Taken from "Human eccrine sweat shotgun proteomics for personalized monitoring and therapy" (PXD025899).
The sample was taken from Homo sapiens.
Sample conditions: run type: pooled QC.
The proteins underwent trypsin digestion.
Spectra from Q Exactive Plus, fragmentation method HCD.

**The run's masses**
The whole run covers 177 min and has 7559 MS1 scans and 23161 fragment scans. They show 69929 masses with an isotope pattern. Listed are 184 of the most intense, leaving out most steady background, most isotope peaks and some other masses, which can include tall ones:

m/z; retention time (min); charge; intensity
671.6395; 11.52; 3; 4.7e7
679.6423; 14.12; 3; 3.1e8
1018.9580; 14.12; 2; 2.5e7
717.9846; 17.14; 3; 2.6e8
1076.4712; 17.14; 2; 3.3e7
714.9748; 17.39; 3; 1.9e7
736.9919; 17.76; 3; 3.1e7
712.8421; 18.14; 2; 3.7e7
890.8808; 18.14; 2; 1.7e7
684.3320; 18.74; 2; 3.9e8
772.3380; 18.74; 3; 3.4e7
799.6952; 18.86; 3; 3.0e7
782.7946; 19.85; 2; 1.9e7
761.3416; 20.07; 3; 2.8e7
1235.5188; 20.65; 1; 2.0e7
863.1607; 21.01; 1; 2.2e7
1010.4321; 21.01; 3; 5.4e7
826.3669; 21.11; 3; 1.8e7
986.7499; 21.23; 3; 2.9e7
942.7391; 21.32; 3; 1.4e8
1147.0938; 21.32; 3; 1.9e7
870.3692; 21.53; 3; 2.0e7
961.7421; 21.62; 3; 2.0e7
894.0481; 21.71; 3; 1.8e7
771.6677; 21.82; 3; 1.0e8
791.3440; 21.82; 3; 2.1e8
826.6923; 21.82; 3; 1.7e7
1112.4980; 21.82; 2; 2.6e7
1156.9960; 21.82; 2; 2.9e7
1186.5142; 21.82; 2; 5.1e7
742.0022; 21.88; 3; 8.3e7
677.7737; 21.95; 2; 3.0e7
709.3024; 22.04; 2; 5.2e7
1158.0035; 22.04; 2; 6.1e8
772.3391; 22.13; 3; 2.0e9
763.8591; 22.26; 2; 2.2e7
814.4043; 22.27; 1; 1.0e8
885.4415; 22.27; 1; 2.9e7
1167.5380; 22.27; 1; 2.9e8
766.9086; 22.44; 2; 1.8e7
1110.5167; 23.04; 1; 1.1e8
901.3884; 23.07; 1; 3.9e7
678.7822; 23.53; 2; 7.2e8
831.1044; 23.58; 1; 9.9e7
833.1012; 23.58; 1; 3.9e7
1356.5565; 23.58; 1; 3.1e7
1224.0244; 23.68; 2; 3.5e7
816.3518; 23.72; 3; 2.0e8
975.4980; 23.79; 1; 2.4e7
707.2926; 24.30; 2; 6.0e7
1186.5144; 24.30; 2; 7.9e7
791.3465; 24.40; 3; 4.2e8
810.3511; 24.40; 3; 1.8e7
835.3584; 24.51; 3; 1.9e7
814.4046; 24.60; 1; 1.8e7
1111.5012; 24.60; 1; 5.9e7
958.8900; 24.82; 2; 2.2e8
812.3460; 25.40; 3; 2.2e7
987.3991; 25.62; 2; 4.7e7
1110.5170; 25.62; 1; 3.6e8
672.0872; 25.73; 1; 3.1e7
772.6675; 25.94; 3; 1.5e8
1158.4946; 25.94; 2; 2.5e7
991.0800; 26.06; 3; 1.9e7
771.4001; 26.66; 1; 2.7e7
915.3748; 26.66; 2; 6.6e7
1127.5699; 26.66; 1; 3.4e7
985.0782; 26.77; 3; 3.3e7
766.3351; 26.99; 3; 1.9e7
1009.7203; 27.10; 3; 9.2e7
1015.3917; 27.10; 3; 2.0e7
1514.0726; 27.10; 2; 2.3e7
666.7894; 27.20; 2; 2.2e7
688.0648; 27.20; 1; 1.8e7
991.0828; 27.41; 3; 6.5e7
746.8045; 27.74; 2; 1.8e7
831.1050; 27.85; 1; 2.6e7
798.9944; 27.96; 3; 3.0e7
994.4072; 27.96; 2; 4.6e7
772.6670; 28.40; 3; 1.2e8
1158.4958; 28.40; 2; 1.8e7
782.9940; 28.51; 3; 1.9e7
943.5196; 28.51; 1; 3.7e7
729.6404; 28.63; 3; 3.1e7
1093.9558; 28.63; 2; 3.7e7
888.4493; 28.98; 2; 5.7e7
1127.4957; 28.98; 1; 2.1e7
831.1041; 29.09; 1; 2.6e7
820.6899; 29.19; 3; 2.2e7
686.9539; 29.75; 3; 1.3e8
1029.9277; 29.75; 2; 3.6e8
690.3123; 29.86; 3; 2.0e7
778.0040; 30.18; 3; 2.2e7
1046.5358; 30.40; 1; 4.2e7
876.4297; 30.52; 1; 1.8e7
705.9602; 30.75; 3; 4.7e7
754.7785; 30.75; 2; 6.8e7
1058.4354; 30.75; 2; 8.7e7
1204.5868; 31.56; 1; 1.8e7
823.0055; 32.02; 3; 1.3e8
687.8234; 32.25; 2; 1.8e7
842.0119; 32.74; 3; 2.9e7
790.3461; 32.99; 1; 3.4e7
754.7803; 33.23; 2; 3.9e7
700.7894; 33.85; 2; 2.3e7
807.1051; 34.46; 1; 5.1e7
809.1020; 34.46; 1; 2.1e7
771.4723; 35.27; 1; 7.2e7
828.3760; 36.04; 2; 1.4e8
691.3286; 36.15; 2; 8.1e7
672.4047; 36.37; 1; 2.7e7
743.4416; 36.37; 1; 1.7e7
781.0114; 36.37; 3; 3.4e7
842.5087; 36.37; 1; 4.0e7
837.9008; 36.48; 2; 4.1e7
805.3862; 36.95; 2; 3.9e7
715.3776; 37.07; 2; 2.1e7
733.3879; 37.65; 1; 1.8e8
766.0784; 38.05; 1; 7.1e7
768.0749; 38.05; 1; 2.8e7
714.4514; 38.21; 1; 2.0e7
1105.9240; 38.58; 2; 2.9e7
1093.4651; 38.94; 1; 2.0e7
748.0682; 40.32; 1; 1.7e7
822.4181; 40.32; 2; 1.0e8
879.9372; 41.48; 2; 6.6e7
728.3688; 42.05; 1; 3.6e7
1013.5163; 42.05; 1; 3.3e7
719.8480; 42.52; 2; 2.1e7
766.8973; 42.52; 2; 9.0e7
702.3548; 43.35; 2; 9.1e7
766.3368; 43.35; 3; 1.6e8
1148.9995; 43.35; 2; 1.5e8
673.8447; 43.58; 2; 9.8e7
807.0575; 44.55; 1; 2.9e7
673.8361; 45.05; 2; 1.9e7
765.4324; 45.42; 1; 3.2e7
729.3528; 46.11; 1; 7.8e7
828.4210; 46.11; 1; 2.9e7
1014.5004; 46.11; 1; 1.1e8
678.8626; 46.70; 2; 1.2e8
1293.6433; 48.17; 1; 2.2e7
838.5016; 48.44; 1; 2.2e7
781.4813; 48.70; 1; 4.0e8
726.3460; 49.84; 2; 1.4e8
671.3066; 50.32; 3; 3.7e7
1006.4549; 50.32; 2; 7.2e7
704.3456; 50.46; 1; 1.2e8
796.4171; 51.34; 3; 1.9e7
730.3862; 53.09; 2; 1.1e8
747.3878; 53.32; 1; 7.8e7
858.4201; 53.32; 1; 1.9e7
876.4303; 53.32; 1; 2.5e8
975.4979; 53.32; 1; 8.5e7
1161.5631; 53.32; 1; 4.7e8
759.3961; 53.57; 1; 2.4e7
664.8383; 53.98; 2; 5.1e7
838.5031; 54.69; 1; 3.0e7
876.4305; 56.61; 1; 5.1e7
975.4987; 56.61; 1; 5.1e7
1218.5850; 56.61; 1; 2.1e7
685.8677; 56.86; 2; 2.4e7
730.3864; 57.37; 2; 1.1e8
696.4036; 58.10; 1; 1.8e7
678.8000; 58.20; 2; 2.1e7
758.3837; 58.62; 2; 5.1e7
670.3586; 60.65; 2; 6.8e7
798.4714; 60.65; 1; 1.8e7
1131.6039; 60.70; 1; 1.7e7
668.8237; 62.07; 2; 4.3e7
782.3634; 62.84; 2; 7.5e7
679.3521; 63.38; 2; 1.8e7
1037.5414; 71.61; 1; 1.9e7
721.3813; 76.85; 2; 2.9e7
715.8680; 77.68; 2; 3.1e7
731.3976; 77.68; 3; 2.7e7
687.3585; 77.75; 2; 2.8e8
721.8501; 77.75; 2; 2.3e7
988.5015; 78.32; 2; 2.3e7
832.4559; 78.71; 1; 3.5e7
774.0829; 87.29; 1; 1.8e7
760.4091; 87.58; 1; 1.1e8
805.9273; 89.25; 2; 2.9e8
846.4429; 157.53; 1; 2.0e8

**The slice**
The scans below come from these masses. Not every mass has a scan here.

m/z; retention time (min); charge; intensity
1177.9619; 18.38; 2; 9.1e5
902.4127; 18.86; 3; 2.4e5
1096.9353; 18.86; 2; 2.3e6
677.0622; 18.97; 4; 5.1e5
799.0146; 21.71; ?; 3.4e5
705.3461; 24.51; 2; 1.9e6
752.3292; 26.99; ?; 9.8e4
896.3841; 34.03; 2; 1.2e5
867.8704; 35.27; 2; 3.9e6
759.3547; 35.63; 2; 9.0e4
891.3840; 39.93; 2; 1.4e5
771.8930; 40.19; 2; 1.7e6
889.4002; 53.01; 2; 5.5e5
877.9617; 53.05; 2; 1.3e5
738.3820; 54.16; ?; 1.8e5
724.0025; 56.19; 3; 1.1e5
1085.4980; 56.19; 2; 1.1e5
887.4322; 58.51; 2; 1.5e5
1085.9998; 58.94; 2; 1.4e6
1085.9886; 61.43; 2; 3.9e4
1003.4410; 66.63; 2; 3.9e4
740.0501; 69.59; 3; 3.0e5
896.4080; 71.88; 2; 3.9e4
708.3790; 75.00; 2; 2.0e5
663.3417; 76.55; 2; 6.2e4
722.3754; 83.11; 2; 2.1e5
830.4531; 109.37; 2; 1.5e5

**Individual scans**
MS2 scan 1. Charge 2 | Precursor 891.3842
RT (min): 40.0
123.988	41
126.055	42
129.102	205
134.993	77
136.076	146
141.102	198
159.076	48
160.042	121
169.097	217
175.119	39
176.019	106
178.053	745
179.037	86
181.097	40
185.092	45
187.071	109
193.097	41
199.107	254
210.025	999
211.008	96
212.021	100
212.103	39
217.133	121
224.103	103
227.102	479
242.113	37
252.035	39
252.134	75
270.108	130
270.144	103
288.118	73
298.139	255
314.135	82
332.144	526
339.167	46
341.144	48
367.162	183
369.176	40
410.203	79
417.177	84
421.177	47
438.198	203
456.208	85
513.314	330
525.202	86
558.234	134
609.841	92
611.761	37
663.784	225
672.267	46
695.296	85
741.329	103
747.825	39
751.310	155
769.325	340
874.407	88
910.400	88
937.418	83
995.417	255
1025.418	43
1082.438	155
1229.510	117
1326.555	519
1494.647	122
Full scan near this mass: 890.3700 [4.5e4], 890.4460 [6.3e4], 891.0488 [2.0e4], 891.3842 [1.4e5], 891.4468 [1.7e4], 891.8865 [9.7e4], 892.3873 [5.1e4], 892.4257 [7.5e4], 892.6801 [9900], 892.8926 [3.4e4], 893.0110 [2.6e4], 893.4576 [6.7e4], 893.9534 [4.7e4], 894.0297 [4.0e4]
Peak assignments: a2 (159.076); b2 (187.071); int TPA-H2O (252.134); b3-H2O (270.108); int TPA (270.144); b3 (288.118); y3-H2O (314.135); y3 (332.144); b4-H2O (367.162); int PFGD (417.177); b5-H2O (438.198); b5 (456.208); y5 (558.234); y12(2+) (663.784); y6 (695.296); y14(2+) (747.825); y8 (910.400); y9 (1025.418); y10 (1082.438); y11 (1229.510); y12 (1326.555); y14 (1494.647)
Best hit: EGTPAPFGDQSHPEPES (prob. 0.99)

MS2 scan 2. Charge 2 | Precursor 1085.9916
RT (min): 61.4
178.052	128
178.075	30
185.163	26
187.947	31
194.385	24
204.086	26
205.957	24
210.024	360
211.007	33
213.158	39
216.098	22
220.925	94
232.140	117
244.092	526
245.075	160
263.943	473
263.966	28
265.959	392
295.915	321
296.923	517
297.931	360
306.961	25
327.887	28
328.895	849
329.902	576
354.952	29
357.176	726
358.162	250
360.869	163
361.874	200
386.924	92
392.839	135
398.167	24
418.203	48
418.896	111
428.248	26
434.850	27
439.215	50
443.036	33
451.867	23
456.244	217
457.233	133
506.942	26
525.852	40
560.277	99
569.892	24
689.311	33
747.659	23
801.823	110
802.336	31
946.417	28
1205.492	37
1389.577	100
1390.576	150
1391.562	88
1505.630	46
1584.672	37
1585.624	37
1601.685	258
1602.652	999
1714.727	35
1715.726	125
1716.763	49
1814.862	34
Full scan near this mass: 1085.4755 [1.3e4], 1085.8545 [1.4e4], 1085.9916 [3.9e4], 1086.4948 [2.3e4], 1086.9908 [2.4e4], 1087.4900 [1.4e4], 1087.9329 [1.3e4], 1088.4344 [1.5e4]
Peak assignments: a2 (216.098); y2 (232.140); b2 (244.092); b3 (357.176); y4 (418.203); a4 (428.248); b4-NH3 (439.215); b4 (456.244); y6 (560.277); y15(2+) (801.823); y9 (946.417); y13 (1390.576); y15-NH3 (1585.624); y15 (1602.652); y16 (1715.726)
Best hit: DQLVIPDGQ(deam)EEEQEAAGEGR (prob. 0.40); DQLVIPDGQEEEQ(deam)EAAGEGR (prob. 0.30)

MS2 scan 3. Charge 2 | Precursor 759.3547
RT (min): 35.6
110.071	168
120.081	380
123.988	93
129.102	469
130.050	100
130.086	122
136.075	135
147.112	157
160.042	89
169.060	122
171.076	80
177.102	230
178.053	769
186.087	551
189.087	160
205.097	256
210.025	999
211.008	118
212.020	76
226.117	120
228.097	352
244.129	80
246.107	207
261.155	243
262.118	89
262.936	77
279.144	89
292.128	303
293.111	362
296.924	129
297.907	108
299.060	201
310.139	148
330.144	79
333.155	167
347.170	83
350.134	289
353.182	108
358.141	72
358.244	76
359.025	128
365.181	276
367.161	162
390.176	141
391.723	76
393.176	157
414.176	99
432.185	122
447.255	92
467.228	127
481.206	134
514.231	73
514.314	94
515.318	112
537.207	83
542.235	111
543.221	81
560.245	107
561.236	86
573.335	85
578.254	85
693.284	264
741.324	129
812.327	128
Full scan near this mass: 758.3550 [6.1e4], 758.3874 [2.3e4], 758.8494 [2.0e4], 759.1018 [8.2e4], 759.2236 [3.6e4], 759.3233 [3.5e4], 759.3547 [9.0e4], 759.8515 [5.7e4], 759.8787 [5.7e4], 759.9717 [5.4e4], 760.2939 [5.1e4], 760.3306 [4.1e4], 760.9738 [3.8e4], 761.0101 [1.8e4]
Peak assignments: imm(F) (120.081); y1-H2O (129.102); y1-NH3 (130.086); imm(Y) (136.075); y1 (147.112); y4 (481.206); y6 (693.284)
Best hit: KSGIYFEPDC(cam)SSK (prob. 0.40)

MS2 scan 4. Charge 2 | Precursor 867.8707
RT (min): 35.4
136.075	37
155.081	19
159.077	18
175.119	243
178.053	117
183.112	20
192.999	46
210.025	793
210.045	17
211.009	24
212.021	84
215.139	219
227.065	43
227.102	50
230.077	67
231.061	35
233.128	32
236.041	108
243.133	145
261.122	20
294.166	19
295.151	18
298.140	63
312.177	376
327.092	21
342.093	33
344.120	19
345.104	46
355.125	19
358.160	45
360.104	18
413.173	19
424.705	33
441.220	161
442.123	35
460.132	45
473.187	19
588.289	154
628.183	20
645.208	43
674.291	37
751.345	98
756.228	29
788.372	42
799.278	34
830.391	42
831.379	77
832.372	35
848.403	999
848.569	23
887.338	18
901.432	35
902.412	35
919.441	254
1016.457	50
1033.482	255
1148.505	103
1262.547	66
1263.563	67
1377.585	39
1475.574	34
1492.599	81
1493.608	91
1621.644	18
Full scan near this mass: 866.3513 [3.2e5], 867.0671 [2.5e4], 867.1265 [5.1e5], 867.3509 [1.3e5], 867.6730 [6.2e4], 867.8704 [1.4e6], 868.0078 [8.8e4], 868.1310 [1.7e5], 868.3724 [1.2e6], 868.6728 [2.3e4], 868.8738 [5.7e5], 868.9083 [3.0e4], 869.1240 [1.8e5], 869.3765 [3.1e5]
Peak assignments: imm(Y) (136.075); y1 (175.119); a2 (215.139); int DN (230.077); int DD (231.061); int PY-CO (233.128); b2 (243.133); int PY (261.122); y2-H2O (294.166); y2-NH3 (295.151); y2 (312.177); int EDD-H2O (342.093); int NDN (344.120); int DDN (345.104); b3 (358.160); int EDD (360.104); y3 (441.220); int DDND (460.132); b4 (473.187); y4 (588.289); int PYFEH (674.291); y5 (751.345); b7-NH3 (799.278); y6-H2O (830.391); y6-NH3 (831.379); y6 (848.403); b8 (887.338); y7-H2O (901.432); y7-NH3 (902.412); y7 (919.441); y8-NH3 (1016.457); y8 (1033.482); y9 (1148.505); y10 (1262.547); y11 (1377.585); y12-NH3 (1475.574); y12 (1492.599); y12+i (1493.608); y13 (1621.644)
Best hit: IEDDNDNAPYFEHR (prob. 0.99)

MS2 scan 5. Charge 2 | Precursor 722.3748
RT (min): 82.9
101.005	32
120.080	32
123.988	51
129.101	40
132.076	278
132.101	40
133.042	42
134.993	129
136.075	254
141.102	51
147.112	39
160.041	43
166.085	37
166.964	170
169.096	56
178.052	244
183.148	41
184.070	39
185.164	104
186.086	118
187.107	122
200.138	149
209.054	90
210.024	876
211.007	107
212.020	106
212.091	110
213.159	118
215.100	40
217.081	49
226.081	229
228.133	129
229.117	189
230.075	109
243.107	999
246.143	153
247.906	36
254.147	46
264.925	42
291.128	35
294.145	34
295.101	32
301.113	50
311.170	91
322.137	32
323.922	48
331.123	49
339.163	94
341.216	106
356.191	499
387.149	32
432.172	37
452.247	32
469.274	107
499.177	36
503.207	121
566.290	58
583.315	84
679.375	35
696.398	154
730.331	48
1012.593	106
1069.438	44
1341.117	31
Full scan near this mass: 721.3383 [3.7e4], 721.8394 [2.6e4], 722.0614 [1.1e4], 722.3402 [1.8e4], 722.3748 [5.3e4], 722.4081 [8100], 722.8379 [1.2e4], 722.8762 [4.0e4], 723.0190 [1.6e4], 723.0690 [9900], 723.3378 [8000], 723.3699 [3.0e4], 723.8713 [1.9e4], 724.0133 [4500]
Peak assignments: y1 (132.101); b2-NH3 (226.081); y2-H2O (228.133); y2-NH3 (229.117); b2 (243.107); y2 (246.143); int DNA (301.113); int TDN (331.123); b3-NH3 (339.163); int ILN (341.216); b3 (356.191); int TTDN (432.172); b4-NH3 (452.247); b4 (469.274); b5-NH3 (566.290); b5 (583.315); b6-NH3 (679.375); b6 (696.398); y7-H2O (730.331)
Best hit: NQILNLTTDNANI (prob. 0.99)

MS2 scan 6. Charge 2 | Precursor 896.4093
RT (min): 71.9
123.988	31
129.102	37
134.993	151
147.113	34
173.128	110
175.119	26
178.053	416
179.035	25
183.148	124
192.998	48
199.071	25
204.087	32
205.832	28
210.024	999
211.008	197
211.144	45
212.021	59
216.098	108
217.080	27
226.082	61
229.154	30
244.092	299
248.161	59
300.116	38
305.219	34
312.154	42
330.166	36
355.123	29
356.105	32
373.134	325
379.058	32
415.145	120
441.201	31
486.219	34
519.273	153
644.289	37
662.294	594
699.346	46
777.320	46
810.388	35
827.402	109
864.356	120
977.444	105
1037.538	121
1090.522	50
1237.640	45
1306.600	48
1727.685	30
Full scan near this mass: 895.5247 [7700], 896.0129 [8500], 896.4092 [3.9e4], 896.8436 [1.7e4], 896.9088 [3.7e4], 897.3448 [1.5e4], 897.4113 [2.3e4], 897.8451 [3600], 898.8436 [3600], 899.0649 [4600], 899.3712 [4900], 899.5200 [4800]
Peak assignments: y1-H2O (129.102); y1 (147.113); a2 (216.098); b2-H2O (226.082); b2 (244.092); y2 (248.161); int SDP (300.116); int ELS-H2O (312.154); int ELS (330.166); b3-H2O (355.123); b3-NH3 (356.105); b3 (373.134); int DPSD (415.145); b4 (486.219); y6-H2O (644.289); y6 (662.294); y7 (777.320); y8 (864.356); y9 (977.444); y10 (1090.522); y12 (1306.600)
Best hit: NEELSEILSDPSDDTK (prob. 0.99)

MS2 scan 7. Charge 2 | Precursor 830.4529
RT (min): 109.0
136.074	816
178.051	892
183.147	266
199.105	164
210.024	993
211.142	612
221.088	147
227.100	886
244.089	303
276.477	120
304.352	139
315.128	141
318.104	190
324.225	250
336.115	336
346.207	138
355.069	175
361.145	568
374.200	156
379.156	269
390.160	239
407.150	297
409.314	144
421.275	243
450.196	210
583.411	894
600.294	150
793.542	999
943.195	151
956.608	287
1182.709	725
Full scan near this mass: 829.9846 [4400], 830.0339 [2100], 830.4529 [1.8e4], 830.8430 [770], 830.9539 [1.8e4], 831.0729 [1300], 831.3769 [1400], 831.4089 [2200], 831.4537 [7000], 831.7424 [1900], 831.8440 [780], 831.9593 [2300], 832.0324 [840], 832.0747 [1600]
Peak assignments: imm(Y) (136.074); b3 (244.089); int LPL (324.225); int DGY (336.115); int YPL (374.200); a4 (379.156); int PEY (390.160); b4 (407.150); int PLPL (421.275); y5 (583.411); int PEYPL (600.294); y7 (793.542); y8 (956.608); y10 (1182.709)
Best hit: ADGYAPEYPLPLIIK (prob. 0.90)

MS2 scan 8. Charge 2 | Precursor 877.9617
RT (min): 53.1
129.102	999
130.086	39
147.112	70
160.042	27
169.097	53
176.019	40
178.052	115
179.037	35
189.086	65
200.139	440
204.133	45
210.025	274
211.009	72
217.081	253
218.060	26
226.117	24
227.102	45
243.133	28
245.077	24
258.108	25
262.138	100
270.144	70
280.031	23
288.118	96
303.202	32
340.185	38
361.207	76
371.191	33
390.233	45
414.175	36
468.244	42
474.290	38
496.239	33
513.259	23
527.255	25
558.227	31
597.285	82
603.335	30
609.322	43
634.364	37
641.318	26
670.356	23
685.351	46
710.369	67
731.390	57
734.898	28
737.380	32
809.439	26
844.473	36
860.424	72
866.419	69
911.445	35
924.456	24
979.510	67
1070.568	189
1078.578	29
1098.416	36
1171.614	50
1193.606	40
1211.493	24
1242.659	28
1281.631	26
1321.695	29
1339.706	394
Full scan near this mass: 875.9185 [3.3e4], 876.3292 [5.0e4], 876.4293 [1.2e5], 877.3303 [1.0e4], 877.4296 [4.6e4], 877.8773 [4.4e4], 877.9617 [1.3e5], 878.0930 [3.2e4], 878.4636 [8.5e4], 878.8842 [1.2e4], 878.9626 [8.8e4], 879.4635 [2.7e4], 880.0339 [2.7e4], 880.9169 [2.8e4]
Peak assignments: y1-H2O (129.102); y1-NH3 (130.086); y1 (147.112); a2 (189.086); b2 (217.081); y2 (262.138); int PAT (270.144); b3 (288.118); int PEI (340.185); y3 (361.207); int EIQ (371.191); int PEIQ (468.244); y4 (474.290); b5-NH3 (496.239); int PEIQE (597.285); y5 (603.335); int PATPEI (609.322); b12(2+) (641.318); y12(2+) (670.356); b7 (685.351); int PEIQEI (710.369); y6 (731.390); y7 (844.473); b9 (911.445); y9 (1070.568); y10 (1171.614); y11 (1242.659); b12 (1281.631); y12-H2O (1321.695); y12 (1339.706)
Best hit: SEAKPATPEIQEIVDK (prob. 0.99)

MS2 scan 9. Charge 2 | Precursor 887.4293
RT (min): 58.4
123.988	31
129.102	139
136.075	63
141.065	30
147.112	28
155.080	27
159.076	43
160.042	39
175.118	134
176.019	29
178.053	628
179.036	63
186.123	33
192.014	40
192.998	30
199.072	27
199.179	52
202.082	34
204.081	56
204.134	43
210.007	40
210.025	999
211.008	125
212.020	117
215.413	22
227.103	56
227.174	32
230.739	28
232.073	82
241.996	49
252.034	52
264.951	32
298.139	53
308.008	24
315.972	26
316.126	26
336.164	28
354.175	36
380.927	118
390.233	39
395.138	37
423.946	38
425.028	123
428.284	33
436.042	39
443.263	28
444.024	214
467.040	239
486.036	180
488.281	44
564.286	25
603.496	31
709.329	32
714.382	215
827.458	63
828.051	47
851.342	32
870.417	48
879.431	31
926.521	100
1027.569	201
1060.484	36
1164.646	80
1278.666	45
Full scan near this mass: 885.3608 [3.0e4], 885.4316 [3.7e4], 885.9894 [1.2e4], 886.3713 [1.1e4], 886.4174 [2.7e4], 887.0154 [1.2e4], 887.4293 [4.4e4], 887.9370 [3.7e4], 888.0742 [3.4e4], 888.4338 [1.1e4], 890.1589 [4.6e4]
Peak assignments: imm(Y) (136.075); y1 (175.118); a2 (204.081); b2 (232.073); int PEA (298.139); b3 (395.138); y4 (488.281); y6 (714.382); y7 (827.458); y8 (926.521); y9 (1027.569); b9 (1060.484); y10 (1164.646); y11 (1278.666)
Best hit: C(cam)AYTNHTVLPEALER (prob. 0.99)

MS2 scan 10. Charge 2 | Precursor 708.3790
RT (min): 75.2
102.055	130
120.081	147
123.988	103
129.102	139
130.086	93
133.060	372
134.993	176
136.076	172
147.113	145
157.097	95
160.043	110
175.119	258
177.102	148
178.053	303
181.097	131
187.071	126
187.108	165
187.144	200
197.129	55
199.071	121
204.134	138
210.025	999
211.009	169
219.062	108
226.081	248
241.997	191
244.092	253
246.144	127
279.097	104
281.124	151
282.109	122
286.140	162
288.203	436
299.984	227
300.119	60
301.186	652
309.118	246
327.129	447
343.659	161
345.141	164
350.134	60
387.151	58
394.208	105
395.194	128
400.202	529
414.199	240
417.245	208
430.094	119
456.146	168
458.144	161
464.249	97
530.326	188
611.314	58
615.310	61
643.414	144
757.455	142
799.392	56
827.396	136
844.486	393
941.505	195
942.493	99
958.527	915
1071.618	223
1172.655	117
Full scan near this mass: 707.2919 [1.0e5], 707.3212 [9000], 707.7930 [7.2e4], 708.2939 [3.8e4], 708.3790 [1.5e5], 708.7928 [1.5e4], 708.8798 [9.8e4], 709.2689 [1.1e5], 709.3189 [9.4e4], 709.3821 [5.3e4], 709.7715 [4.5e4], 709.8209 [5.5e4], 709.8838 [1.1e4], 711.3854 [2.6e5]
Peak assignments: a1 (102.055); y1 (175.119); b2-H2O (226.081); b2 (244.092); y2 (288.203); b3-H2O (327.129); b3 (345.141); y3 (417.245); y4 (530.326); y5 (643.414); y6 (757.455); y7 (844.486); y8-NH3 (941.505); y8 (958.527); y9 (1071.618); y10 (1172.655)
Best hit: ENTLNSNLLEIR (prob. 0.99)

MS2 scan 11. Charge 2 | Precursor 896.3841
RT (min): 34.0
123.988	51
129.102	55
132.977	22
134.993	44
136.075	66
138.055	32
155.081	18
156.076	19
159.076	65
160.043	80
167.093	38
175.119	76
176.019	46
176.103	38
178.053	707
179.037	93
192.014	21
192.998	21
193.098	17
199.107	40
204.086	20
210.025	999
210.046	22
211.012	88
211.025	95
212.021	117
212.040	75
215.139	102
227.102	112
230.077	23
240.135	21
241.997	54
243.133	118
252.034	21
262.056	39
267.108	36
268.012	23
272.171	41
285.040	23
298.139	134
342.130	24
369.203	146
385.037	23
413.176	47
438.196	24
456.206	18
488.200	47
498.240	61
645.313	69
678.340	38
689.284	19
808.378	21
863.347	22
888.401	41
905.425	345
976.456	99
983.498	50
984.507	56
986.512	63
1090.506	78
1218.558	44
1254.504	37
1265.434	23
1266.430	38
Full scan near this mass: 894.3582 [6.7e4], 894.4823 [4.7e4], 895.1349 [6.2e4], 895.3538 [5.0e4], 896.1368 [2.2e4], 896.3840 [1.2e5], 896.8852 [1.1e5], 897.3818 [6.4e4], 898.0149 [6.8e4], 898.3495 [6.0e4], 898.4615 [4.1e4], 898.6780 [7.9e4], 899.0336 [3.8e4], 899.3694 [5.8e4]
Against scan 4, the neutral mass is about 57.03 Da heavier. The peaks in common include that scan's b2 and y1. Moved by the same mass: scan 4's y2 to 369.203, y3 to 498.240, y4 to 645.313, y5 to 808.378, y6 to 905.425.
Peak assignments: imm(Y) (136.075); y1 (175.119); a2 (215.139); b2 (243.133); y2 (369.203); y3 (498.240); y4 (645.313); y5 (808.378); y6-NH3 (888.401); y6 (905.425); y7 (976.456); y8 (1090.506)
Best hit: IEDDNDNAPYFEH(cam)R (prob. 0.90)

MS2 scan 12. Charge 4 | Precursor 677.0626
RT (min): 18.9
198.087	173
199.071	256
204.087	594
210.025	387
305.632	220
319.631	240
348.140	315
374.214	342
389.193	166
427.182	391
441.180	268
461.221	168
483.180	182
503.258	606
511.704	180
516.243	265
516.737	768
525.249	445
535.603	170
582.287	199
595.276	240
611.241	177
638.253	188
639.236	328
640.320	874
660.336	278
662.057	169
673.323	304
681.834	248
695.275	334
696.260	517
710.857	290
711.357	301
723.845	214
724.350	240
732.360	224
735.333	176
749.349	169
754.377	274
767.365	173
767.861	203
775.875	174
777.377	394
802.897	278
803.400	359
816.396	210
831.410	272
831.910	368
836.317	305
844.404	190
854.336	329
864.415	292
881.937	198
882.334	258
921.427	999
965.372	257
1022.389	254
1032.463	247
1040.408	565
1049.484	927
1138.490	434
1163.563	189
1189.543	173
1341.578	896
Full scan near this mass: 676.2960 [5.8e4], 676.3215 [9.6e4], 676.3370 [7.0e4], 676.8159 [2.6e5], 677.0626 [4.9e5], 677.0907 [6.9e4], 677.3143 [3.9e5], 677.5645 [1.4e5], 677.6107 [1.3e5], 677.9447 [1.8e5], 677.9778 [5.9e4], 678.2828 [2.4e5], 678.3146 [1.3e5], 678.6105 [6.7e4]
Peak assignments: b2-H2O (198.087); b2-NH3 (199.071); b6-H2O(2+) (319.631); b7-H2O(2+) (348.140); y3 (374.214); y6(2+) (389.193); b8-H2O(2+) (441.180); y8(2+) (461.221); y4 (503.258); y9-H2O(2+) (516.737); b17(3+) (595.276); b6-H2O (638.253); b6-NH3 (639.236); y5 (640.320); y12-NH3(2+) (673.323); y12(2+) (681.834); b7-H2O (695.275); b7-NH3 (696.260); y13-NH3(2+) (723.845); y13-NH3(2+)+i (724.350); y13(2+) (732.360); y14-NH3(2+) (767.365); y14-NH3(2+)+i (767.861); y14(2+) (775.875); y6 (777.377); y16-NH3(2+) (844.404); y7 (864.415); b8-NH3 (882.334); y8 (921.427); y9-H2O (1032.463); b10-NH3 (1040.408); y10-NH3 (1189.543)
Best hit: QSESSHGWTGPSTGVRQ(deam)GSHHEQAR picked at isotope +1 (prob. 0.90)

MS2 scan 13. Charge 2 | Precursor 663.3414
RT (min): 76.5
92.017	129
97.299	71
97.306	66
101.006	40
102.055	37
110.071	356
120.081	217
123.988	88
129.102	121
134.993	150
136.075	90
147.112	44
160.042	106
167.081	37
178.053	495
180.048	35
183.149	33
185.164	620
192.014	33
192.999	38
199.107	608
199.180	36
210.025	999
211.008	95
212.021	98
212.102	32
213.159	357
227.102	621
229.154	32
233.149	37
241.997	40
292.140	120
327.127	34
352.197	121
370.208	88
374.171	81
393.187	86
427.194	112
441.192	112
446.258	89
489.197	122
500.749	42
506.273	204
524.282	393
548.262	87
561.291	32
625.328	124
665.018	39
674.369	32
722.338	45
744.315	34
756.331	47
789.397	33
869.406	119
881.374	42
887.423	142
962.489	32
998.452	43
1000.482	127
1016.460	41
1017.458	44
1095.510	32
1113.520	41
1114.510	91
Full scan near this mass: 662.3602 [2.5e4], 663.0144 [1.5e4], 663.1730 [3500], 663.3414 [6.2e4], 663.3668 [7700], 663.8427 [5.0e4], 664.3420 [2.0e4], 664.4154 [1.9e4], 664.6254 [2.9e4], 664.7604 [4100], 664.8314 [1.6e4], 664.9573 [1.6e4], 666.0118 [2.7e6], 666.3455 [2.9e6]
Peak assignments: imm(E) (102.055); imm(H) (110.071); imm(F) (120.081); a2 (185.164); b2 (213.159); y2 (233.149); int PGH (292.140); y3-H2O (352.197); y3 (370.208); int PEF (374.171); int TPGH (393.187); int PEFD (489.197); y5-H2O (506.273); y5 (524.282); y10-H2O(2+) (548.262); y6 (625.328); y7-H2O (722.338); y8-H2O (869.406); y8 (887.423); y9-H2O (998.452); y9 (1016.460); y9+i (1017.458); y10-H2O (1095.510); y10 (1113.520)
Best hit: VLPEFDTPGHTL (prob. 0.99)

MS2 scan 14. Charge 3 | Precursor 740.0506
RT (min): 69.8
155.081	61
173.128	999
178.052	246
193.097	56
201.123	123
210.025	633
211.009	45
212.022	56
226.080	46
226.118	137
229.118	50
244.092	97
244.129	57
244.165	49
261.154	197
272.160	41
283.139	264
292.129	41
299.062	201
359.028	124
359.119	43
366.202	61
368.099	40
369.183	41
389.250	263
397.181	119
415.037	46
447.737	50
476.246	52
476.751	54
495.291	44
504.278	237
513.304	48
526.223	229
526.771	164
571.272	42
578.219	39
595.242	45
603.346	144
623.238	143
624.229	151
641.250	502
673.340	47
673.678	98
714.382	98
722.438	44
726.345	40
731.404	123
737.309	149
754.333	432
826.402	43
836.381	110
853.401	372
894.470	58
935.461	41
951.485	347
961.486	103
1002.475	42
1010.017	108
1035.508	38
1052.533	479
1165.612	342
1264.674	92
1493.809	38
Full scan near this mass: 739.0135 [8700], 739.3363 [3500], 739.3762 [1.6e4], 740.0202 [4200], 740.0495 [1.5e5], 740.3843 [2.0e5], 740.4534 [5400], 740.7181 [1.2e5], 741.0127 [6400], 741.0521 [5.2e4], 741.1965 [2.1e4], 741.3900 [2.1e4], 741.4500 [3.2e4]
Peak assignments: int PG (155.081); a2 (173.128); b2 (201.123); int NE-H2O (226.080); int DL (229.118); int NE (244.092); y2-NH3 (244.129); y2 (261.154); int LTG (272.160); int PGQ (283.139); int YQ (292.129); int NED (359.119); y6(2+) (366.202); y3 (389.250); int PGQN (397.181); y7(2+) (447.737); y8(2+) (476.246); y8(2+)+i (476.751); y4 (504.278); int PGQNE (526.223); y9(2+) (526.771); y5 (603.346); int PGQNED (641.250); y18(3+) (673.340); y18(3+)+i (673.678); y6-NH3 (714.382); b7 (726.345); y6 (731.404); y7 (894.470); y8 (951.485); b10-H2O (1035.508); y9 (1052.533); y10 (1165.612); y11 (1264.674)
Best hit: SLPGQNEDLVLTGYQVDKNK (prob. 0.99)

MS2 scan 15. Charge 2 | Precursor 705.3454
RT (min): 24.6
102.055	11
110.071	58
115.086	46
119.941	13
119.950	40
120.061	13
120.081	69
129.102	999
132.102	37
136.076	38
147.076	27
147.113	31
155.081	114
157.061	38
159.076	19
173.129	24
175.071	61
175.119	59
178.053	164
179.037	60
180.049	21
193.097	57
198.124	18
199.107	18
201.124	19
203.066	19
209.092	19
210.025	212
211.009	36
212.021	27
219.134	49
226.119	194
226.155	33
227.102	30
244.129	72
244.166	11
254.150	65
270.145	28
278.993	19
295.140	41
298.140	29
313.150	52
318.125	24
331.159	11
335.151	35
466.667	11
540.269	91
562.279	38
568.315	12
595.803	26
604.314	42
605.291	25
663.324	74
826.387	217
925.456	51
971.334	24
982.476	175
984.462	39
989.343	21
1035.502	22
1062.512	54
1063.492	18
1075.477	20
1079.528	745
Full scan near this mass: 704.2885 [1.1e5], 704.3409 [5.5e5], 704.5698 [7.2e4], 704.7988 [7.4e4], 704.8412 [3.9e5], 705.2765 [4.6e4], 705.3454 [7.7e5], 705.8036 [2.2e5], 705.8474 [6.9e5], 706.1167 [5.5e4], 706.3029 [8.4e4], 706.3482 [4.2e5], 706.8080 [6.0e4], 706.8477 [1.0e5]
Peak assignments: imm(Y) (136.076); a2 (175.071); y1 (175.119); b2 (203.066); int PGV (254.150); b3-H2O (313.150); y2-NH3 (318.125); b3 (331.159); y2 (335.151); y9(2+) (540.269); y4 (562.279); y10-NH3(2+) (595.803); y10(2+) (604.314); y5 (663.324); y6 (826.387); y7 (925.456); y8 (982.476); y9-NH3 (1062.512); y9 (1079.528)
Best hit: SDKPGVYTNIC(cam)R (prob. 0.99)

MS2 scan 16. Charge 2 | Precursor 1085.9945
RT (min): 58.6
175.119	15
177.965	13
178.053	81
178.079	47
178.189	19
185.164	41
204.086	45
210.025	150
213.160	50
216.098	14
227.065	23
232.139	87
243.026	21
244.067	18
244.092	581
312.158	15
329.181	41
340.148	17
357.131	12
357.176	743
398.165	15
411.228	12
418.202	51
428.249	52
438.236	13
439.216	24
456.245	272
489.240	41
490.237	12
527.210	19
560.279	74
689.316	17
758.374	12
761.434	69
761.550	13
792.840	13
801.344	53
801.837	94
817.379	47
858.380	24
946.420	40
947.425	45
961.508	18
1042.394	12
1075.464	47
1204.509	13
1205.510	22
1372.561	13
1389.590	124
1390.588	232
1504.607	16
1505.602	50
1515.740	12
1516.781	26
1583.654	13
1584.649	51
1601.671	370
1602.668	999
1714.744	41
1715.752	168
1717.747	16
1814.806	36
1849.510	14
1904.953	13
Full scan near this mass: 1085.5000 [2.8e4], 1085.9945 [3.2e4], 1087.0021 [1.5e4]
Peak assignments: y1 (175.119); int LV-CO (185.164); int LV (213.160); a2 (216.098); b2-NH3 (227.065); y2 (232.139); b2 (244.092); a3 (329.181); b3-NH3 (340.148); b3 (357.176); int PDGQ (398.165); y4 (418.202); a4 (428.249); b4-H2O (438.236); b4-NH3 (439.216); b4 (456.245); y5 (489.240); int PDGQE (527.210); y6 (560.279); y7 (689.316); y15(2+) (801.344); y8 (817.379); y9 (946.420); y9+i (947.425); y10 (1075.464); y11 (1204.509); y11+i (1205.510); y13-NH3 (1372.561); y13 (1389.590); y13+i (1390.588); y14 (1504.607); y14+i (1505.602); y15-H2O (1583.654); y15-NH3 (1584.649); y15 (1601.671); y15+i (1602.668); y16 (1714.744); y16+i (1715.752)
Best hit: DQLVIPDGQEEEQEAAGEGR picked at isotope +1 (prob. 0.65); DQLVIPDGQ(deam)EEEQEAAGEGR (prob. 0.05)

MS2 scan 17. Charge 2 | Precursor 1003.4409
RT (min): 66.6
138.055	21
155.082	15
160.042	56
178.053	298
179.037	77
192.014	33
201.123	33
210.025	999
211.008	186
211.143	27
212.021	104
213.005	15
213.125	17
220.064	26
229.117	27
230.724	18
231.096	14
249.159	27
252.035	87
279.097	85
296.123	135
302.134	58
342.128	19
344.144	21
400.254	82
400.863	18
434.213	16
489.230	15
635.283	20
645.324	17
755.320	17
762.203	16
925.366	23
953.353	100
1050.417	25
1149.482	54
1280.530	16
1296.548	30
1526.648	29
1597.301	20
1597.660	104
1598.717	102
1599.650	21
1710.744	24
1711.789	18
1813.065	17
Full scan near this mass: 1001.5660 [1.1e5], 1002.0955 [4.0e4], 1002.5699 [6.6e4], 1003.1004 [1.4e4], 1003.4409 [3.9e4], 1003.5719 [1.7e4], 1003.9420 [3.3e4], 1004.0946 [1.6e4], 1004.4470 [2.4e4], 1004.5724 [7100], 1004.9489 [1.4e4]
Peak assignments: a2 (201.123); b2 (229.117); y2-NH3 (279.097); y2 (296.123); int TEA (302.134); b3 (344.144); int PVFTEA (645.324); b13-NH3(2+) (755.320); a8 (925.366); b8 (953.353); b9 (1050.417); b10 (1149.482); b11 (1296.548); b13 (1526.648); b14 (1597.660); b15 (1710.744)
Best hit: VEDENDNHPVFTEAIYN (prob. 0.99)

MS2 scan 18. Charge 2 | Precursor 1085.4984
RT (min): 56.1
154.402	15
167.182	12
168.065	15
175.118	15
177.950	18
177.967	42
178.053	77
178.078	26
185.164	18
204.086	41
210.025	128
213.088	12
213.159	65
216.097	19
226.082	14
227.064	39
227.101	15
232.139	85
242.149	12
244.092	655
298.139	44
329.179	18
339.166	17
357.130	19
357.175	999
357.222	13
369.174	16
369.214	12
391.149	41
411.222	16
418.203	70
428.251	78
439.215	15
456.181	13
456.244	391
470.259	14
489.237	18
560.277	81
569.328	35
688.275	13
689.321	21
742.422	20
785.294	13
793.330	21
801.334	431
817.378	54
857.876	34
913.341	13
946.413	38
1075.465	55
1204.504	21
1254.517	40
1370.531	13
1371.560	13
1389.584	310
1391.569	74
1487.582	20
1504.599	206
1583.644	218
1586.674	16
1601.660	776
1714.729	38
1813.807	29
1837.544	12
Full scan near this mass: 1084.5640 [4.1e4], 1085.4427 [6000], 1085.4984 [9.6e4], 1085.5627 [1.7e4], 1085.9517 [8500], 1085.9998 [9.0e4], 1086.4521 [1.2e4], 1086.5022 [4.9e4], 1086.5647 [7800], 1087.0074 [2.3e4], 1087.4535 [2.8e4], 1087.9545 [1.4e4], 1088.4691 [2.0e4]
Peak assignments: y1 (175.118); int LV-CO (185.164); int PD (213.088); int LV (213.159); a2 (216.097); b2-H2O (226.082); b2-NH3 (227.064); y2 (232.139); int QL (242.149); b2 (244.092); a3 (329.179); b3-H2O (339.166); b3 (357.175); y4 (418.203); a4 (428.251); b4-NH3 (439.215); b4 (456.244); y5 (489.237); y6 (560.277); b5 (569.328); y7 (689.321); y15(2+) (801.334); y8 (817.378); y16(2+) (857.876); y9 (946.413); y10 (1075.465); y11 (1204.504); y13-H2O (1371.560); y13 (1389.584); y14-NH3 (1487.582); y14 (1504.599); y15-H2O (1583.644); y15 (1601.660); y16 (1714.729); y17 (1813.807)
Best hit: DQLVIPDGQEEEQEAAGEGR (prob. 0.99)

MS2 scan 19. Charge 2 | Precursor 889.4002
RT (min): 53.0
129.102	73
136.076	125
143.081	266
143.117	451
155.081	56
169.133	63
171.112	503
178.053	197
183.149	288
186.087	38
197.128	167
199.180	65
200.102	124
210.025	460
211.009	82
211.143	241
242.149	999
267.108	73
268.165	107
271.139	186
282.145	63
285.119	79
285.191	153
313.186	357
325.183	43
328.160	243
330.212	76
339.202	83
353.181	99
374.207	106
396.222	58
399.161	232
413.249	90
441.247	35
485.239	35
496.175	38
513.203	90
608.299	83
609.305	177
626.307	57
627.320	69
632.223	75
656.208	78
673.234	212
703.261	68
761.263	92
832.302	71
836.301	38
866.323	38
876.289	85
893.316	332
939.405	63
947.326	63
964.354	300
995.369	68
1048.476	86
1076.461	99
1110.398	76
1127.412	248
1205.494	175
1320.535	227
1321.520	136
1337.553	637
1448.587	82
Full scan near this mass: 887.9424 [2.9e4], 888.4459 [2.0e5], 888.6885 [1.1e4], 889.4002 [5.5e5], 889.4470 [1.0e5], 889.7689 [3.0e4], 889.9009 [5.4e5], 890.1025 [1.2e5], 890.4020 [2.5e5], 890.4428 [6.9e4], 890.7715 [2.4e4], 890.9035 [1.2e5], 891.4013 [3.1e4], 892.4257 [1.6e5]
Peak assignments: imm(Y) (136.076); int AA (143.081); a2 (143.117); b2 (171.112); int PL-CO (183.149); int AQ (200.102); int PL (211.143); b3 (242.149); int HE (267.108); int AAQ (271.139); a4 (285.191); b4 (313.186); int QPL (339.202); int PLY (374.207); y3 (399.161); a5 (413.249); b5 (441.247); y4-NH3 (496.175); y4 (513.203); y5-NH3 (656.208); y5 (673.234); y6 (836.301); y7-NH3 (876.289); y7 (893.316); y8-NH3 (947.326); y8 (964.354); y9-NH3 (1110.398); y9 (1127.412); y11-NH3 (1320.535); y11 (1337.553); y12-NH3 (1448.587)
Best hit: GIAAQPLYAGYC(cam)NHEN (prob. 0.99)

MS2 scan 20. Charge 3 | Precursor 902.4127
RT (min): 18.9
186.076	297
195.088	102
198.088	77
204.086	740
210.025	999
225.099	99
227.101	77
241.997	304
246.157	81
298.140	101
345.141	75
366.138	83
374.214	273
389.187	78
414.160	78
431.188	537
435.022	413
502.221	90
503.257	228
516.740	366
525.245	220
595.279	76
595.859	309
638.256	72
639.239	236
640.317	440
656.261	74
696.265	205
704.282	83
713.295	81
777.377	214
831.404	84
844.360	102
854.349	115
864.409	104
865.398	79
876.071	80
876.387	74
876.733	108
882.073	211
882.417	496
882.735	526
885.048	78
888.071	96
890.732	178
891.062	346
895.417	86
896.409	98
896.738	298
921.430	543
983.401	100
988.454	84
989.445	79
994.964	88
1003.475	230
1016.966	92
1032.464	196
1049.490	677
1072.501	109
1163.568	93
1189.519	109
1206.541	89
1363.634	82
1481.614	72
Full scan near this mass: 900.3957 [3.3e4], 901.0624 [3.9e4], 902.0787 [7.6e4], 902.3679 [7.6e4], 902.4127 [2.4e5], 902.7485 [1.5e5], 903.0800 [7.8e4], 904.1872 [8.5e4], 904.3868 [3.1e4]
Peak assignments: b2-H2O (198.088); y2 (246.157); b3 (345.141); y3 (374.214); y6(2+) (389.187); b4-H2O (414.160); y4 (503.257); y9-H2O(2+) (516.740); y10-NH3(2+) (595.279); b6-H2O (638.256); b6-NH3 (639.239); y5 (640.317); b6 (656.261); b7-NH3 (696.265); b7 (713.295); y6 (777.377); y7 (864.409); p-NH3(3+) (896.409); p-NH3(3+)+i (896.738); y8 (921.430); b9-NH3 (983.401); y9-H2O (1032.464); b15-NH3 (1481.614)
Best hit: QSESSHGWTGPSTGVRQ(deam)GSHHEQAR picked at isotope +1 (prob. 0.70); QSESSHGWTGPSTGVRQGSHHEQAR picked at isotope +2 (prob. 0.20)

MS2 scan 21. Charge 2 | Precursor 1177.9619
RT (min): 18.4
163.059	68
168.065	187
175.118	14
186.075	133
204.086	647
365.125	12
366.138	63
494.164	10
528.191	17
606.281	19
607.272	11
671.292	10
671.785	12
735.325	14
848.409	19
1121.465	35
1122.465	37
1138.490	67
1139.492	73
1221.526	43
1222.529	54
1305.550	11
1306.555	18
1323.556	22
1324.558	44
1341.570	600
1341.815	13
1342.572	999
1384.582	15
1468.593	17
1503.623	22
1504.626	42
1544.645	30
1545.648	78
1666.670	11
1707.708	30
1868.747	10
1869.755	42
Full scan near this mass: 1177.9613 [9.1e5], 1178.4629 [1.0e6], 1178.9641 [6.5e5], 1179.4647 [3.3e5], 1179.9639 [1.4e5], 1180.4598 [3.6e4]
Peak assignments: HexNAc-2H2O (168.065); y1 (175.118); HexNAc-H2O (186.075); HexNAc (204.086); b3 (365.125); HexHexNAc (366.138); b4 (494.164); Hex2HexNAc (528.191); Y1(2+) (671.292); Y0 (1138.490); Y0+i (1139.492); Y1 (1341.570); Y2 (1544.645); Y4 (1868.747)
Best hit: FGC(cam)EIENN(HexNAc2Hex5)R (prob. 0.90)

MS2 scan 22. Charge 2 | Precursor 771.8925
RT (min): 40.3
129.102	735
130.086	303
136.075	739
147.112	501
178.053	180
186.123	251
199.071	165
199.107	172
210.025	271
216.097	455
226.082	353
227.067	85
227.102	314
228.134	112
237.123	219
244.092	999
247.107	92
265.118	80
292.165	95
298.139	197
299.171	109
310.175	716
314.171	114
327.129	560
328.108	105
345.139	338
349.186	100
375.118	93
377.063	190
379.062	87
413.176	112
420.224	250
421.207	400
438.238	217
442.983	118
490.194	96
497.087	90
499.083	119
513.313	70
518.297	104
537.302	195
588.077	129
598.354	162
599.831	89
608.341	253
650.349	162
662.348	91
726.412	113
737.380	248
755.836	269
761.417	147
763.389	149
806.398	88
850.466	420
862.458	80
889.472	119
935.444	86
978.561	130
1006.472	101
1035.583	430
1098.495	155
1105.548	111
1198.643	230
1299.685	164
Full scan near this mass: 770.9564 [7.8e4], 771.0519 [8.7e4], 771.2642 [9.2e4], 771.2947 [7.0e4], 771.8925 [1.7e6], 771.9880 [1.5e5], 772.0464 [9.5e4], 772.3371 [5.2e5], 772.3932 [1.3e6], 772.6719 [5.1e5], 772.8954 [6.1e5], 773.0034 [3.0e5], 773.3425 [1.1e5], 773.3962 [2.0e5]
Peak assignments: y1-H2O (129.102); y1-NH3 (130.086); imm(Y) (136.075); y1 (147.112); int GK (186.123); a2 (216.097); b2-H2O (226.082); b2-NH3 (227.067); int VQ (228.134); int TY-CO (237.123); b2 (244.092); int TY-H2O (247.107); int TY (265.118); y2-H2O (292.165); int AVQ (299.171); y2 (310.175); int LEA (314.171); b3-H2O (327.129); b3-NH3 (328.108); b3 (345.139); int YGK (349.186); y3-H2O (420.224); y3-NH3 (421.207); y3 (438.238); b4-H2O (490.194); y9(2+) (518.297); y4 (537.302); y10(2+) (599.831); y5 (608.341); y11(2+) (650.349); y6 (737.380); b7 (806.398); y7 (850.466); b8 (935.444); y8 (978.561); b9 (1006.472); y9 (1035.583); b10 (1105.548); y10 (1198.643); y11 (1299.685)
Best hit: NETYGKLEAVQYK (prob. 0.99)

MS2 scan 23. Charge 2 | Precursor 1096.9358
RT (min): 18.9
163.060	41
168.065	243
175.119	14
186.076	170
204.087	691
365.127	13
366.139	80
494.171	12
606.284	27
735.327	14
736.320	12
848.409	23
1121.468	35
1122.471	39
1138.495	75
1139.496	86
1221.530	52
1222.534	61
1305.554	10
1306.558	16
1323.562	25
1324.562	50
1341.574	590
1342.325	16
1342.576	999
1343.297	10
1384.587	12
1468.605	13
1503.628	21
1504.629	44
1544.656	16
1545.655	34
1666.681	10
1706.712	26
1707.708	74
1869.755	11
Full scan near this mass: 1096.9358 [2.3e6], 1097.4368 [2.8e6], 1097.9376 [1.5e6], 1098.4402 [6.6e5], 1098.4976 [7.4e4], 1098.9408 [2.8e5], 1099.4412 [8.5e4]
Peak assignments: HexNAc-2H2O (168.065); y1 (175.119); HexNAc-H2O (186.076); HexNAc (204.087); b3 (365.127); HexHexNAc (366.139); b4 (494.171); Y0 (1138.495); Y0+i (1139.496); Y1 (1341.574); Y2 (1544.656); Y3 (1706.712)
Best hit: FGC(cam)EIENN(HexNAc2Hex4)R (prob. 0.90)

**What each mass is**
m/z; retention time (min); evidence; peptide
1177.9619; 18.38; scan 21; FGC(cam)EIENN(HexNAc2Hex5)R
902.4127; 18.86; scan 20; QSESSHGWTGPSTGVRQ(deam)GSHHEQAR picked at isotope +1 (uncertain)
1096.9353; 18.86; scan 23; FGC(cam)EIENN(HexNAc2Hex4)R
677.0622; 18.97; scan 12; QSESSHGWTGPSTGVRQ(deam)GSHHEQAR picked at isotope +1
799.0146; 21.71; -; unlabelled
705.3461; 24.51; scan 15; SDKPGVYTNIC(cam)R
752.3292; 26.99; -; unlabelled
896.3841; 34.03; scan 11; IEDDNDNAPYFEH(cam)R
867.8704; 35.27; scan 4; IEDDNDNAPYFEHR
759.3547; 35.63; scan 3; KSGIYFEPDC(cam)SSK (only a guess)
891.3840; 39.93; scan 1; EGTPAPFGDQSHPEPES
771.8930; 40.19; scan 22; NETYGKLEAVQYK
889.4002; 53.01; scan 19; GIAAQPLYAGYC(cam)NHEN
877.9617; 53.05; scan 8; SEAKPATPEIQEIVDK
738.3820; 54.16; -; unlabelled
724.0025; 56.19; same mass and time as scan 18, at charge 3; DQLVIPDGQEEEQEAAGEGR
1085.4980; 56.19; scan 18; DQLVIPDGQEEEQEAAGEGR
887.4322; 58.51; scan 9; C(cam)AYTNHTVLPEALER
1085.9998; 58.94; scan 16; DQLVIPDGQEEEQEAAGEGR picked at isotope +1 (uncertain)
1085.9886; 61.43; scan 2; DQLVIPDGQ(deam)EEEQEAAGEGR (only a guess)
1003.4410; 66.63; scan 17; VEDENDNHPVFTEAIYN
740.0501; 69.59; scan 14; SLPGQNEDLVLTGYQVDKNK
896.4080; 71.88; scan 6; NEELSEILSDPSDDTK
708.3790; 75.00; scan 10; ENTLNSNLLEIR
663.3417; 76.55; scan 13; VLPEFDTPGHTL
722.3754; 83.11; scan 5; NQILNLTTDNANI
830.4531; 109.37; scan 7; ADGYAPEYPLPLIIK